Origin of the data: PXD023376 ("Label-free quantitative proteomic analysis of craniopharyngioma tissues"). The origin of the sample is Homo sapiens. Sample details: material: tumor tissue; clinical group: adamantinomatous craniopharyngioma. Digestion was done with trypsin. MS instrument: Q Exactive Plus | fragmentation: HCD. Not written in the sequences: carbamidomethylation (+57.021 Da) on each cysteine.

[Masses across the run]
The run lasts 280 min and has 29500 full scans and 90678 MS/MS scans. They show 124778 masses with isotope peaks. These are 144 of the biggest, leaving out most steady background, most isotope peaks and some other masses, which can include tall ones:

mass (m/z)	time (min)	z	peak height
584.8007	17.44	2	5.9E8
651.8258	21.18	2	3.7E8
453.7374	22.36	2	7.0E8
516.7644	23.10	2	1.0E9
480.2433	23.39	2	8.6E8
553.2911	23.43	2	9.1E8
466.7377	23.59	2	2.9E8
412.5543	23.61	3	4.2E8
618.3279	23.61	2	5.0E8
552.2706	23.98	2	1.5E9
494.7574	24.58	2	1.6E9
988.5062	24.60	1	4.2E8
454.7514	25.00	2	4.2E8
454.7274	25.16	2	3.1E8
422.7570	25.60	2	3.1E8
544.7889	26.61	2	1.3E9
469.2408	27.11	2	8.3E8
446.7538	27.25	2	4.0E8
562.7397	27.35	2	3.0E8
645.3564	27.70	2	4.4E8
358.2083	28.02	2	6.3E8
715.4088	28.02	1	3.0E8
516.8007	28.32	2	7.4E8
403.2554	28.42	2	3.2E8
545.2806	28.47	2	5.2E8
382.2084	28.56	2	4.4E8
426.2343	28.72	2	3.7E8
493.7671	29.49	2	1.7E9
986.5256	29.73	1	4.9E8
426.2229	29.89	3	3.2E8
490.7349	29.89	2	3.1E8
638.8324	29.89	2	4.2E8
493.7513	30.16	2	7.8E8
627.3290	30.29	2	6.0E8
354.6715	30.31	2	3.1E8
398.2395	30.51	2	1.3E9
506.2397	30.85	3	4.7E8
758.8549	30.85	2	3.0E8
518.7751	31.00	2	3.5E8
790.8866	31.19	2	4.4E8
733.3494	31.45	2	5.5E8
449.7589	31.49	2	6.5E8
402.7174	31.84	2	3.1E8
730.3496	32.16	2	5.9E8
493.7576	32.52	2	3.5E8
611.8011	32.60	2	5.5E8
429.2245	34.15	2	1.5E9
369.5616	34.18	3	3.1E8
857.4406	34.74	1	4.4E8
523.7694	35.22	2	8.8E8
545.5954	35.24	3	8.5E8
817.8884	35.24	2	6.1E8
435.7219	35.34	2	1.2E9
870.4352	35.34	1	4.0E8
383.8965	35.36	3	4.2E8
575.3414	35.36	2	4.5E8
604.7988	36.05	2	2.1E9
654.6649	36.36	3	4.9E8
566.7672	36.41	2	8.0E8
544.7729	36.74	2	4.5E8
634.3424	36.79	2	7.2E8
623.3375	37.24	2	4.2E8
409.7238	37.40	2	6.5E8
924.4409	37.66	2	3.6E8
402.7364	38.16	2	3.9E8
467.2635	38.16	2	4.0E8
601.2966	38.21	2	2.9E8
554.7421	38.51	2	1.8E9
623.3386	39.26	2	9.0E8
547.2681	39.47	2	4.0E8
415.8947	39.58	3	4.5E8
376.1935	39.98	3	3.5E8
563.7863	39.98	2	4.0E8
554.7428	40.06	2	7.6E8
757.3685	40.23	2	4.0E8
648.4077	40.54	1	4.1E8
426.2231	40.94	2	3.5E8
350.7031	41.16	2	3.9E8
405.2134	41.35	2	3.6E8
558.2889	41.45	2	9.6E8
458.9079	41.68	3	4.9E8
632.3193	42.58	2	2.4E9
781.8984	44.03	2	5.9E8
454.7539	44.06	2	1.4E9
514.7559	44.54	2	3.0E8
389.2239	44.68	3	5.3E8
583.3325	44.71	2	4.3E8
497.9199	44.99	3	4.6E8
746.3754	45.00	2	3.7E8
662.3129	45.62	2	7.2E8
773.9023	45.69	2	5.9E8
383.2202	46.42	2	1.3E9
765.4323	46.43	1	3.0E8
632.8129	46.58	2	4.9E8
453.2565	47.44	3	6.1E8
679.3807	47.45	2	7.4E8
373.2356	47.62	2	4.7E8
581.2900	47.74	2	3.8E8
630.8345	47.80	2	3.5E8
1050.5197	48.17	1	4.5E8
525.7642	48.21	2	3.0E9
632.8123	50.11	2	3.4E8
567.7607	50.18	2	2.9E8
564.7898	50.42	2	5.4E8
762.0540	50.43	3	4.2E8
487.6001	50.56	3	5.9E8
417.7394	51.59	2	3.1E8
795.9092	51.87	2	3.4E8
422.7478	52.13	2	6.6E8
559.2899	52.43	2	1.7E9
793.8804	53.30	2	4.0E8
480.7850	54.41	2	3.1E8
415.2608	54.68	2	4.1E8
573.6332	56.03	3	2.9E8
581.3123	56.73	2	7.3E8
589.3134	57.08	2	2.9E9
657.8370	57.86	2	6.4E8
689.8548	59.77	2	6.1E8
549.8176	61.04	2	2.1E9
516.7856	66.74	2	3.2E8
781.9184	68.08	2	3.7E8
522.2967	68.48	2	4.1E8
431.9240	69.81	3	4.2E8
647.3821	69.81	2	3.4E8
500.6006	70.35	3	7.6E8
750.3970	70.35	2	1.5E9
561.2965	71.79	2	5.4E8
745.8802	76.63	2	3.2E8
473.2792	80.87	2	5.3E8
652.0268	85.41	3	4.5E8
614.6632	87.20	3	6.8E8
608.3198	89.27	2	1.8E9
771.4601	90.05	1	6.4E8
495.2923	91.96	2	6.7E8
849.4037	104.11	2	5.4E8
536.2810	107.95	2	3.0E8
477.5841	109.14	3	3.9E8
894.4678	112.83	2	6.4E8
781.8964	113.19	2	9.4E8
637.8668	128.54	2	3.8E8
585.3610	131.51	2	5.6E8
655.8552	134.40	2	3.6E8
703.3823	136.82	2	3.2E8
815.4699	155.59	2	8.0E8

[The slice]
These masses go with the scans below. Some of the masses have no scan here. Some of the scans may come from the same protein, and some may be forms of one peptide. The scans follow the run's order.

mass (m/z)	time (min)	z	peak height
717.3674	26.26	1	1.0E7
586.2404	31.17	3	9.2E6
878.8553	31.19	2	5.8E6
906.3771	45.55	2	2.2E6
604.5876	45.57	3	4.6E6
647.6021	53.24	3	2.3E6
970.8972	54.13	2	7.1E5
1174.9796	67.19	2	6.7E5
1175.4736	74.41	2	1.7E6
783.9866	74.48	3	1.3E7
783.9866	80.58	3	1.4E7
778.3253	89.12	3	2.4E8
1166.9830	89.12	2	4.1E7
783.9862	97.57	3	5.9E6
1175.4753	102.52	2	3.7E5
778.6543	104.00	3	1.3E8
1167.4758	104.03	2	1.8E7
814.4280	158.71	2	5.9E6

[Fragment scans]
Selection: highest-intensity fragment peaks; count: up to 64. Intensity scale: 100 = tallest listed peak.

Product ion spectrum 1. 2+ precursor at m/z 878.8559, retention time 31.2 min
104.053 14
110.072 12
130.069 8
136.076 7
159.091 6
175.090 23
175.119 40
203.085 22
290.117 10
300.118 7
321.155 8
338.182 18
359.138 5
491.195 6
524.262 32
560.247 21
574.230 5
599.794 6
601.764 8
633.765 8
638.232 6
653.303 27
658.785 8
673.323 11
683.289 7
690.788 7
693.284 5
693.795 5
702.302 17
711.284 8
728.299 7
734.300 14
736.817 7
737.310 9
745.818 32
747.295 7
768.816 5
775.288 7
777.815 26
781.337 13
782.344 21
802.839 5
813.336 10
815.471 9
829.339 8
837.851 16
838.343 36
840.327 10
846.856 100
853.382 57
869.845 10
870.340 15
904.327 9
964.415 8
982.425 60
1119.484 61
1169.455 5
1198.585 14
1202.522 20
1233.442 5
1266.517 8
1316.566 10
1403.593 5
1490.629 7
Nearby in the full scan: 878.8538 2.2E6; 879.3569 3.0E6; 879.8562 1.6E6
Top hit: MASSNM(+15.99)HEAEEWYR
Conf.: 0.99
Other possibilities: none
Protein: Glial fibrillary acidic protein (GFAP, P14136)
Ion assignments: 175.119 y1 | 338.182 y2 | 524.262 y3 | 653.303 y4 | 782.344 y5 | 853.382 y6 | 982.425 y7 | 1119.484 y8 | 560.247 y8++ | 1266.517 y9 | 633.765 y9++ | 690.788 y10++ | 734.300 y11++ | 777.815 y12++ | 813.336 y13++ | 203.085 b2 | 290.117 b3 | 491.195 b5 | 638.232 b6 | 775.288 b7 | 904.327 b8 | 1233.442 b11 | 321.155 y2-NH3 | 964.415 y7-H2O | 1202.522 y9-CH4SO | 601.764 y9-CH4SO++ | 1316.566 y10-CH4SO | 658.785 y10-CH4SO++ | 1403.593 y11-CH4SO | 702.302 y11-CH4SO++ | 1490.629 y12-CH4SO | 745.818 y12-CH4SO++ | 768.816 y12-H2O++ | 781.337 y13-CH4SO++ | 359.138 b4-H2O | 574.230 b6-CH4SO | 711.284 b7-CH4SO | 840.327 b8-CH4SO | 1169.455 b11-CH4SO | 175.090 a2 | 747.295 a7 | 846.856 precursor-CH4SO++ | 869.845 precursor-H2O++ | 870.340 precursor-NH3++ | 104.053 imm. M | 110.072 imm. H | 136.076 imm. Y | 159.091 imm. W

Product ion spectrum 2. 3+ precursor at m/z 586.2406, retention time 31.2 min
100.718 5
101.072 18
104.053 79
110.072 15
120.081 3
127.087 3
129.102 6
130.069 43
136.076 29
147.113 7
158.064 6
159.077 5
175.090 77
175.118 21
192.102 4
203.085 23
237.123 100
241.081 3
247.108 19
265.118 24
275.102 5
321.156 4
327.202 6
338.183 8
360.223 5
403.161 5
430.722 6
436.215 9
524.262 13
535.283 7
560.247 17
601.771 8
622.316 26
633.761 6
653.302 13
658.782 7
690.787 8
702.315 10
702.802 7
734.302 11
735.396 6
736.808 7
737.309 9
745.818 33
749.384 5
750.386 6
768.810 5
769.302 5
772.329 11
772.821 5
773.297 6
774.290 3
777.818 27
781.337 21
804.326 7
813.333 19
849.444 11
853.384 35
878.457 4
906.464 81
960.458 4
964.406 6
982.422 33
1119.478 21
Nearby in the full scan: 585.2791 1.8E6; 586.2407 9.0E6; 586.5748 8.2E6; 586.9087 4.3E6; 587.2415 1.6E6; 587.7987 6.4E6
The same neutral mass as scan 1, at another charge and at about the same time. Shared peaks include scan 1's y7, y8, y8++, y9++, y10++, y11++, y12++ and y13++.
Top hit: MASSNM(+15.99)HEAEEWYR
Conf.: 0.99
Other possibilities: none
Protein: Glial fibrillary acidic protein (GFAP, P14136)
Ion assignments: 175.118 y1 | 338.183 y2 | 524.262 y3 | 653.302 y4 | 853.384 y6 | 982.422 y7 | 1119.478 y8 | 560.247 y8++ | 633.761 y9++ | 690.787 y10++ | 734.302 y11++ | 777.818 y12++ | 813.333 y13++ | 203.085 b2 | 321.156 y2-NH3 | 964.406 y7-H2O | 658.782 y10-CH4SO++ | 745.818 y12-CH4SO++ | 768.810 y12-H2O++ | 769.302 y12-NH3++ | 781.337 y13-CH4SO++ | 804.326 y13-H2O++ | 175.090 a2 | 159.077 internal AS | 104.053 imm. M | 110.072 imm. H | 136.076 imm. Y

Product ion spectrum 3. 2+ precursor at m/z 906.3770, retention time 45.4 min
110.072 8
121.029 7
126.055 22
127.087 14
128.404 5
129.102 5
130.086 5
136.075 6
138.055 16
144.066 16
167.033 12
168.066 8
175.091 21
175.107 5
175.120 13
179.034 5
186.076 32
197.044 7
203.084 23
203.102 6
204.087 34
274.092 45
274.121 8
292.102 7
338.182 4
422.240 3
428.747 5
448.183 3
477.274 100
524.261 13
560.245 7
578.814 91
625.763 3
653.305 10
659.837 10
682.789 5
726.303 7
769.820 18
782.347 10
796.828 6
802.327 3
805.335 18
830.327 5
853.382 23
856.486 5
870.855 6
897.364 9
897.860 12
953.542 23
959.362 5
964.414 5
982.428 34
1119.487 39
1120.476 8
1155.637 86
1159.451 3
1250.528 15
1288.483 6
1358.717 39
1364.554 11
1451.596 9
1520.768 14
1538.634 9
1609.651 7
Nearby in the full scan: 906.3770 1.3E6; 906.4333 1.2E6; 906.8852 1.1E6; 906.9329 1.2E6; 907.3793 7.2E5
Against scan 2, the neutral mass is about 55.04 Da heavier. Shared peaks include scan 2's y1, y2, y3, y4, y6, y7, y8 and y8++. Moved by the same mass, divided by the ion's charge: scan 2's y12++ to 805.335 (y13++ here).
Top hit: AMASSNMHEAEEWYR
Conf.: 0.99
Other possibilities: none
Protein: Glial fibrillary acidic protein (GFAP, P14136)
Ion assignments: 175.120 y1 | 338.182 y2 | 524.261 y3 | 653.305 y4 | 782.347 y5 | 853.382 y6 | 982.428 y7 | 1119.487 y8 | 560.245 y8++ | 1250.528 y9 | 625.763 y9++ | 1364.554 y10 | 682.789 y10++ | 1451.596 y11 | 726.303 y11++ | 1538.634 y12 | 769.820 y12++ | 1609.651 y13 | 805.335 y13++ | 870.855 y14++ | 203.084 b2 | 274.121 b3 | 448.183 b5 | 830.327 b8 | 959.362 b9 | 1159.451 b11 | 1288.483 b12 | 964.414 y7-H2O | 796.828 y13-NH3++ | 175.091 a2 | 802.327 a8 | 897.364 precursor-H2O++ | 897.860 precursor-NH3++ | 110.072 imm. H | 136.075 imm. Y

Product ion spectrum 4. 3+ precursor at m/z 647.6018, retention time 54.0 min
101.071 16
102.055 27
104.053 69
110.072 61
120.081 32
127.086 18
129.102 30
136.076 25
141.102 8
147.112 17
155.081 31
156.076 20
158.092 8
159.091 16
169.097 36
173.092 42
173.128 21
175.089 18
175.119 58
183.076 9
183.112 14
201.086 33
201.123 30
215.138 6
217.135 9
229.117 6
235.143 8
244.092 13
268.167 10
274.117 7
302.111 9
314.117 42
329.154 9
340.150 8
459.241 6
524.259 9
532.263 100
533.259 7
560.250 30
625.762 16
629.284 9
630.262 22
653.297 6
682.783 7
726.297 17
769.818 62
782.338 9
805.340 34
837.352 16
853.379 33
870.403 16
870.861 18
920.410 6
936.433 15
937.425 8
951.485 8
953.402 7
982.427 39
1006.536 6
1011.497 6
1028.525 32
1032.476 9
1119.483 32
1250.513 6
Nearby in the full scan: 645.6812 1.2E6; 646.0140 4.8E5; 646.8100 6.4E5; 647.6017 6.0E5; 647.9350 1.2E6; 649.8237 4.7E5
Relative to scan 3, the neutral mass is about 129.04 Da heavier. The peaks in common include that scan's y8++, y9, y9++, y10++, y11++, y12++, y13++ and y14++.
Top hit: EAMASSNMHEAEEWYR
Conf.: 0.99
Other possibilities: none
Protein: Glial fibrillary acidic protein (GFAP, P14136)
Ion assignments: 175.119 y1 | 524.259 y3 | 653.297 y4 | 782.338 y5 | 853.379 y6 | 982.427 y7 | 1119.483 y8 | 560.250 y8++ | 1250.513 y9 | 625.762 y9++ | 682.783 y10++ | 726.297 y11++ | 769.818 y12++ | 805.340 y13++ | 870.861 y14++ | 201.086 b2 | 158.092 y1-NH3 | 183.076 b2-H2O | 314.117 b3-H2O | 102.055 a1 | 173.092 a2 | 104.053 imm. M | 110.072 imm. H | 136.076 imm. Y | 159.091 imm. W

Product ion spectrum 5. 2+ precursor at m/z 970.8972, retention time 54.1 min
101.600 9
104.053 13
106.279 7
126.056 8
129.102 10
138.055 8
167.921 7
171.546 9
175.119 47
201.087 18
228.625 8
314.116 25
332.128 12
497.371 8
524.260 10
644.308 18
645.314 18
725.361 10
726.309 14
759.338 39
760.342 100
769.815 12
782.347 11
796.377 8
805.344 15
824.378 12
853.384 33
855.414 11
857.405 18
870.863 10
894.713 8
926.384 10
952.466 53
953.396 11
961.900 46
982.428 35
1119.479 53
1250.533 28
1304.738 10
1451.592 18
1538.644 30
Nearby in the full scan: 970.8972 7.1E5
Same neutral mass as scan 4, at another charge and at about the same time. Recurring here: that scan's y6, y7, y8, y9, y11++, y12++, y13++ and y14++.
Top hit: EAMASSNMHEAEEWYR
Conf.: 0.99
Other possibilities: none
Protein: Glial fibrillary acidic protein (GFAP, P14136)
Ion assignments: 175.119 y1 | 524.260 y3 | 782.347 y5 | 853.384 y6 | 982.428 y7 | 1119.479 y8 | 1250.533 y9 | 1451.592 y11 | 726.309 y11++ | 1538.644 y12 | 769.815 y12++ | 805.344 y13++ | 870.863 y14++ | 201.087 b2 | 332.128 b3 | 314.116 b3-H2O | 961.900 precursor-H2O++ | 104.053 imm. M

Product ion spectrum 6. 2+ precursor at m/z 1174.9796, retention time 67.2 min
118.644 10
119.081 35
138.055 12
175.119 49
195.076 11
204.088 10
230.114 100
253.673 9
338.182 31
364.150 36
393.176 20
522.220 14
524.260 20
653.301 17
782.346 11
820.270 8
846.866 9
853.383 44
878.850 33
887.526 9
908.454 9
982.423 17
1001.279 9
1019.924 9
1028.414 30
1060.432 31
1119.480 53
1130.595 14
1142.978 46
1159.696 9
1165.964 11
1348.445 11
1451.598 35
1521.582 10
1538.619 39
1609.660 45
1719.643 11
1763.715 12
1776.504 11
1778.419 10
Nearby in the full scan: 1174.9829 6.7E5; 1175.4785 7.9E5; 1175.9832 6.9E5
Compared with scan 2, this peptide measures about 592.24 Da heavier. Recurring here: that scan's y1, y2, y3, y4, y6, y7 and y8.
Top hit: TQYEAM(+15.99)ASSNMHEAEEWYR
Conf.: 0.99
Other possibilities: none
Protein: Glial fibrillary acidic protein (GFAP, P14136)
Ion assignments: 175.119 y1 | 338.182 y2 | 524.260 y3 | 653.301 y4 | 782.346 y5 | 853.383 y6 | 982.423 y7 | 1119.480 y8 | 1451.598 y11 | 1538.619 y12 | 1609.660 y13 | 878.850 y14++ | 1060.432 y17++ | 230.114 b2 | 393.176 b3 | 522.220 b4 | 1521.582 y12-NH3 | 1142.978 precursor-CH4SO++ | 1165.964 precursor-H2O++ | 364.150 internal YEA

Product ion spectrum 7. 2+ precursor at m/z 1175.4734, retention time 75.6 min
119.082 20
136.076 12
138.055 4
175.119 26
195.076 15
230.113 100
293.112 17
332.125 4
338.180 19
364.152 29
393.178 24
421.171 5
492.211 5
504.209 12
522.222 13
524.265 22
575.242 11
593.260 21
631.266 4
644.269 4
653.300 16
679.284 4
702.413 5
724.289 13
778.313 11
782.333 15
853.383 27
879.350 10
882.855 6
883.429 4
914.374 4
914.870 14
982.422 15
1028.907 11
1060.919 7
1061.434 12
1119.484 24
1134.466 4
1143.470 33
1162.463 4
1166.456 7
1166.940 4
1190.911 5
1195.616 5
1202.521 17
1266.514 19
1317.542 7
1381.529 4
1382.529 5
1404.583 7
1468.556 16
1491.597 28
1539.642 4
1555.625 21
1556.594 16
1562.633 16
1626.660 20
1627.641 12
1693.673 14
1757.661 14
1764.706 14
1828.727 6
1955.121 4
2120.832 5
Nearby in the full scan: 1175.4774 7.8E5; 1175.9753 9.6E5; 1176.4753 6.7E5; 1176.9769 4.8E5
Against scan 6, this peptide measures about 0.99 Da heavier. The peaks in common include scan 6's y1, y2, y3, y4, y5, y6, y7 and y8. Shifted by that mass, divided by the ion's charge: that scan's y14++ to 879.350, y17++ to 1060.919.
Top hit: TQYEAMASSN(+0.98)M(+15.99)HEAEEWYR
Conf.: 0.99
Other possibilities: none
Protein: Glial fibrillary acidic protein (GFAP, P14136)
Ion assignments: 175.119 y1 | 338.180 y2 | 524.265 y3 | 653.300 y4 | 782.333 y5 | 853.383 y6 | 982.422 y7 | 1119.484 y8 | 1266.514 y9 | 1381.529 y10 | 1468.556 y11 | 1555.625 y12 | 778.313 y12++ | 1626.660 y13 | 1757.661 y14 | 879.350 y14++ | 1828.727 y15 | 914.870 y15++ | 2120.832 y17 | 1060.919 y17++ | 230.113 b2 | 393.178 b3 | 522.222 b4 | 593.260 b5 | 724.289 b6 | 1202.521 y9-CH4SO | 1317.542 y10-CH4SO | 1404.583 y11-CH4SO | 504.209 b4-H2O | 575.242 b5-H2O | 1143.470 precursor-CH4SO++ | 1166.456 precursor-H2O++ | 1166.940 precursor-NH3++ | 293.112 internal YE | 332.125 internal EAM | 364.152 internal YEA | 421.171 internal QYE | 492.211 internal QYEA | 136.076 imm. Y | 1382.529 y10 13C

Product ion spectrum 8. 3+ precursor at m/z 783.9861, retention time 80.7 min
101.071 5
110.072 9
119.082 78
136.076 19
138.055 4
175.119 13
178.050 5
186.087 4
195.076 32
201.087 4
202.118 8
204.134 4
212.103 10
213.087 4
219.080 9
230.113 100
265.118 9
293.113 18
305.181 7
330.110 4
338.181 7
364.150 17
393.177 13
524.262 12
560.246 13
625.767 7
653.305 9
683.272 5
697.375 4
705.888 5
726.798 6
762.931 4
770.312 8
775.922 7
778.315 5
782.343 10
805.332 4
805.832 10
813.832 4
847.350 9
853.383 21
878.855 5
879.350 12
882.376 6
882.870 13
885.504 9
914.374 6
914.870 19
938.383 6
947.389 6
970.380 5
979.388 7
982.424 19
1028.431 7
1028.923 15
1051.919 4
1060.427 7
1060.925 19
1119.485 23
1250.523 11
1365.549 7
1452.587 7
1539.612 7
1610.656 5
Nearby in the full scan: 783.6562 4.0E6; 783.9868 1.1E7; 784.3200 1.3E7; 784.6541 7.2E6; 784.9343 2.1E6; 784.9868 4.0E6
Same neutral mass as scan 7, at another charge, but 5 min later. A modification may sit on another residue here, which would move the fragments between the two sites. Recurring here: scan 7's y4, y5, y6, y7, y8, y14++, y15++ and y17++.
Top hit: TQYEAM(+15.99)ASSN(+0.98)MHEAEEWYR
Conf.: 0.99
Other possibilities: none
Protein: Glial fibrillary acidic protein (GFAP, P14136)
Ion assignments: 175.119 y1 | 338.181 y2 | 524.262 y3 | 653.305 y4 | 782.343 y5 | 853.383 y6 | 982.424 y7 | 1119.485 y8 | 560.246 y8++ | 1250.523 y9 | 625.767 y9++ | 1365.549 y10 | 683.272 y10++ | 1452.587 y11 | 726.798 y11++ | 1539.612 y12 | 770.312 y12++ | 1610.656 y13 | 805.832 y13++ | 879.350 y14++ | 914.870 y15++ | 979.388 y16++ | 1060.925 y17++ | 230.113 b2 | 393.177 b3 | 847.350 y14-CH4SO++ | 882.870 y15-CH4SO++ | 947.389 y16-CH4SO++ | 970.380 y16-H2O++ | 1028.923 y17-CH4SO++ | 1051.919 y17-H2O++ | 212.103 b2-H2O | 213.087 b2-NH3 | 202.118 a2 | 778.315 precursor-NH3+++ | 201.087 internal EA | 219.080 internal AM(+15.99) | 265.118 internal YE-CO | 293.113 internal YE | 364.150 internal YEA | 101.071 imm. Q | 110.072 imm. H | 136.076 imm. Y

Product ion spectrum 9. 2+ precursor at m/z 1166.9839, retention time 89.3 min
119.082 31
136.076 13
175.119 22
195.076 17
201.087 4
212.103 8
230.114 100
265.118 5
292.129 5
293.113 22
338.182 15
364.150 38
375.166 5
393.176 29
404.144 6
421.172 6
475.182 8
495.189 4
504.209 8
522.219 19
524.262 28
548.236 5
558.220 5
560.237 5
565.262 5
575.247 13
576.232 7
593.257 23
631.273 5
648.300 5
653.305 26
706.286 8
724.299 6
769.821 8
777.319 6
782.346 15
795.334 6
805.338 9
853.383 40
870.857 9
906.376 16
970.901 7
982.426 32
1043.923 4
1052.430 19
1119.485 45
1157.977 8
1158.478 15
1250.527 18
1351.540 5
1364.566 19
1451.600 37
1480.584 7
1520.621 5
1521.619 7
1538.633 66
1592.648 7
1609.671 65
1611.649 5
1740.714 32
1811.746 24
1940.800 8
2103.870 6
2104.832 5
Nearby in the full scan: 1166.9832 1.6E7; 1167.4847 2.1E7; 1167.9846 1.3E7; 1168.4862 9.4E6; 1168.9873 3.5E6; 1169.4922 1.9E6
Compared with scan 6, the neutral mass is about 15.99 Da lighter. The peaks in common include that scan's y4, y5, y6, y7, y8, y11, y12 and y13. Moved by the same mass, divided by the ion's charge: that scan's y14++ to 870.857, y17++ to 1052.430.
Top hit: TQYEAMASSNMHEAEEWYR
Conf.: 0.99
Other possibilities: none
Protein: Glial fibrillary acidic protein (GFAP, P14136)
Ion assignments: 175.119 y1 | 338.182 y2 | 524.262 y3 | 653.305 y4 | 782.346 y5 | 853.383 y6 | 982.426 y7 | 1119.485 y8 | 1250.527 y9 | 1364.566 y10 | 1451.600 y11 | 1538.633 y12 | 769.821 y12++ | 1609.671 y13 | 805.338 y13++ | 1740.714 y14 | 870.857 y14++ | 1811.746 y15 | 906.376 y15++ | 1940.800 y16 | 970.901 y16++ | 2103.870 y17 | 1052.430 y17++ | 230.114 b2 | 393.176 b3 | 522.219 b4 | 593.257 b5 | 724.299 b6 | 795.334 b7 | 1351.540 b12 | 1480.584 b13 | 1520.621 y12-H2O | 1521.619 y12-NH3 | 1592.648 y13-NH3 | 1043.923 y17-NH3++ | 212.103 b2-H2O | 375.166 b3-H2O | 504.209 b4-H2O | 575.247 b5-H2O | 576.232 b5-NH3 | 706.286 b6-H2O | 777.319 b7-H2O | 565.262 a5 | 1157.977 precursor-H2O++ | 1158.478 precursor-NH3++ | 201.087 internal EA | 265.118 internal YE-CO | 292.129 internal QY | 293.113 internal YE | 364.150 internal YEA | 421.172 internal QYE | 495.189 internal YEAM | 136.076 imm. Y

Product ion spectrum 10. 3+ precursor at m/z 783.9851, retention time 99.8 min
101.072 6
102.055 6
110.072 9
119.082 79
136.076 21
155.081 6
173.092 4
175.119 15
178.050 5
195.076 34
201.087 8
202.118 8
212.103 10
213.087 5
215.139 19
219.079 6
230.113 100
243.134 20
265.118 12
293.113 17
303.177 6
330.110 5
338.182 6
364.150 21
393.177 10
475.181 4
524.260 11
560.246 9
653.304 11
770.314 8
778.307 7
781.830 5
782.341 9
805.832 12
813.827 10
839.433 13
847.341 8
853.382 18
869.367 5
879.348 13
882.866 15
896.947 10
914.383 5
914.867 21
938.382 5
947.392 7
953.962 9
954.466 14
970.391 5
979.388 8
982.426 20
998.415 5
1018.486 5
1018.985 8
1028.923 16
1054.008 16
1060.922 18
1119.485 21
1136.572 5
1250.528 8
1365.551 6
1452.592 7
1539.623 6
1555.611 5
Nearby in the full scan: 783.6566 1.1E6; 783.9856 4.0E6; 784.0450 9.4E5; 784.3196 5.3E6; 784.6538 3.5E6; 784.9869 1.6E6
The same neutral mass as scan 7, in a different charge state, but 24 min later. A modification may sit on another residue here, which would move the fragments between the two sites. Shared peaks include scan 7's y4, y5, y6, y7, y8, y14++, y15++ and y17++.
Top hit: TQYEAM(+15.99)ASSN(+0.98)MHEAEEWYR
Conf.: 0.98
Other possibilities: none
Protein: Glial fibrillary acidic protein (GFAP, P14136)
Ion assignments: 175.119 y1 | 338.182 y2 | 524.260 y3 | 653.304 y4 | 782.341 y5 | 853.382 y6 | 982.426 y7 | 1119.485 y8 | 560.246 y8++ | 1250.528 y9 | 1365.551 y10 | 1452.592 y11 | 1539.623 y12 | 770.314 y12++ | 805.832 y13++ | 879.348 y14++ | 914.867 y15++ | 979.388 y16++ | 1060.922 y17++ | 230.113 b2 | 393.177 b3 | 882.866 y15-CH4SO++ | 947.392 y16-CH4SO++ | 970.391 y16-H2O++ | 1028.923 y17-CH4SO++ | 212.103 b2-H2O | 213.087 b2-NH3 | 202.118 a2 | 778.307 precursor-NH3+++ | 173.092 internal EA-CO | 201.087 internal EA | 219.079 internal AM(+15.99) | 265.118 internal YE-CO | 293.113 internal YE | 364.150 internal YEA | 101.072 imm. Q | 102.055 imm. E | 110.072 imm. H | 136.076 imm. Y

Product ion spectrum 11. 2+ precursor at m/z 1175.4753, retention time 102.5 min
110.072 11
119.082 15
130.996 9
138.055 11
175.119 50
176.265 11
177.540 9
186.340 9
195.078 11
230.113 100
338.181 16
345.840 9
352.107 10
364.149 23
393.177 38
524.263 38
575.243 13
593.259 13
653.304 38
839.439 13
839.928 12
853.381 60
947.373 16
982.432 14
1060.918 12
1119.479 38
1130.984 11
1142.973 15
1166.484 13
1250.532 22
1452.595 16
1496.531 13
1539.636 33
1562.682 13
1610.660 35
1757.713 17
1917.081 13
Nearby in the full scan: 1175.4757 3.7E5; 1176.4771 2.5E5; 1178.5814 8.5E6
The same neutral mass as scan 8, in a different charge state, but 22 min later. Recurring here: scan 8's y6, y7, y8, y9, y11, y12, y13 and y17++.
Top hit: TQYEAM(+15.99)ASSN(+0.98)MHEAEEWYR
Conf.: 0.98
Other possibilities: none
Protein: Glial fibrillary acidic protein (GFAP, P14136)
Ion assignments: 175.119 y1 | 338.181 y2 | 524.263 y3 | 653.304 y4 | 853.381 y6 | 982.432 y7 | 1119.479 y8 | 1250.532 y9 | 1452.595 y11 | 1539.636 y12 | 1610.660 y13 | 1757.713 y14 | 1060.918 y17++ | 230.113 b2 | 393.177 b3 | 593.259 b5 | 575.243 b5-H2O | 1166.484 precursor-H2O++ | 364.149 internal YEA | 110.072 imm. H

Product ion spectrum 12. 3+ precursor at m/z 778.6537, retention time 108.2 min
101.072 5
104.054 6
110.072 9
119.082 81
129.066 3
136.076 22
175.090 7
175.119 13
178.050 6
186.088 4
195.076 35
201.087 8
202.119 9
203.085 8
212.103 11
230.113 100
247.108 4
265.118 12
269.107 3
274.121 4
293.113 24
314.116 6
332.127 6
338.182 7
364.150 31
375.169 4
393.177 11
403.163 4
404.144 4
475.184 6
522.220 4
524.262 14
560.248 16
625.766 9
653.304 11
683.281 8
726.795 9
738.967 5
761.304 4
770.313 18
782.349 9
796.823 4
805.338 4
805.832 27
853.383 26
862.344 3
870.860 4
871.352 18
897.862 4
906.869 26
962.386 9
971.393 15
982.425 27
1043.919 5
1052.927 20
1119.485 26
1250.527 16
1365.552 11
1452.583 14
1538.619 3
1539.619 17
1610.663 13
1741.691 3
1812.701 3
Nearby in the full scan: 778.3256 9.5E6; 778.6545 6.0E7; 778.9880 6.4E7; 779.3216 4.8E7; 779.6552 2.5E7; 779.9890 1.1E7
Compared with scan 9, this peptide measures about 0.99 Da heavier. Shared peaks include scan 9's y2, y3, y4, y5, y6, y7, y8 and y9. Shifted by that mass, divided by the ion's charge: that scan's y10 to 1365.552, y11 to 1452.583, y12 to 1539.619, y12++ to 770.313, y13 to 1610.663.
Top hit: TQYEAMASSN(+0.98)MHEAEEWYR
Conf.: 0.99
Other possibilities: none
Protein: Glial fibrillary acidic protein (GFAP, P14136)
Ion assignments: 175.119 y1 | 338.182 y2 | 524.262 y3 | 653.304 y4 | 782.349 y5 | 853.383 y6 | 982.425 y7 | 1119.485 y8 | 560.248 y8++ | 1250.527 y9 | 625.766 y9++ | 1365.552 y10 | 683.281 y10++ | 1452.583 y11 | 726.795 y11++ | 1539.619 y12 | 770.313 y12++ | 1610.663 y13 | 805.832 y13++ | 1741.691 y14 | 871.352 y14++ | 906.869 y15++ | 971.393 y16++ | 1052.927 y17++ | 230.113 b2 | 393.177 b3 | 522.220 b4 | 761.304 y12-H2O++ | 796.823 y13-H2O++ | 862.344 y14-H2O++ | 897.862 y15-H2O++ | 962.386 y16-H2O++ | 1043.919 y17-H2O++ | 212.103 b2-H2O | 375.169 b3-H2O | 202.119 a2 | 175.090 internal AM-CO | 201.087 internal EA | 203.085 internal AM | 265.118 internal YE-CO | 269.107 internal MH | 274.121 internal AMA | 293.113 internal YE | 314.116 internal EAM-H2O | 332.127 internal EAM | 364.150 internal YEA | 403.163 internal EAMA | 101.072 imm. Q | 104.054 imm. M | 110.072 imm. H | 136.076 imm. Y

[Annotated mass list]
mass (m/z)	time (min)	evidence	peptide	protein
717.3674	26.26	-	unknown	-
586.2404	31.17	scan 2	MASSNM(+15.99)HEAEEWYR	GFAP
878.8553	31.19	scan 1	MASSNM(+15.99)HEAEEWYR	GFAP
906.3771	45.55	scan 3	AMASSNMHEAEEWYR	GFAP
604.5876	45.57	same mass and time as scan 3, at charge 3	AMASSNMHEAEEWYR	GFAP
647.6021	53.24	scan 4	EAMASSNMHEAEEWYR	GFAP
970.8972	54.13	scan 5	EAMASSNMHEAEEWYR	GFAP
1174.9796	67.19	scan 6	TQYEAM(+15.99)ASSNMHEAEEWYR	GFAP
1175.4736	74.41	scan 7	TQYEAMASSN(+0.98)M(+15.99)HEAEEWYR	GFAP
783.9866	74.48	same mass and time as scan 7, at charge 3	TQYEAMASSN(+0.98)M(+15.99)HEAEEWYR	GFAP
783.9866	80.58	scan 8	TQYEAM(+15.99)ASSN(+0.98)MHEAEEWYR	GFAP
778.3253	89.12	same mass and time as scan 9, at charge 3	TQYEAMASSNMHEAEEWYR	GFAP
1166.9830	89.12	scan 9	TQYEAMASSNMHEAEEWYR	GFAP
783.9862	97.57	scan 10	TQYEAM(+15.99)ASSN(+0.98)MHEAEEWYR	GFAP
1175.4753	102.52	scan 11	TQYEAM(+15.99)ASSN(+0.98)MHEAEEWYR	GFAP
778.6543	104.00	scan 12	TQYEAMASSN(+0.98)MHEAEEWYR	GFAP
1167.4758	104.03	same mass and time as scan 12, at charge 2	TQYEAMASSN(+0.98)MHEAEEWYR	GFAP
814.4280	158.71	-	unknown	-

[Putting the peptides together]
- Scans 1, 2, 3, 4, 5, 6, 7, 8, 9, 10, 11 and 12: 4 peptides of Glial fibrillary acidic protein (GFAP, P14136). These scans cover residues 240-258 of its 432 residues.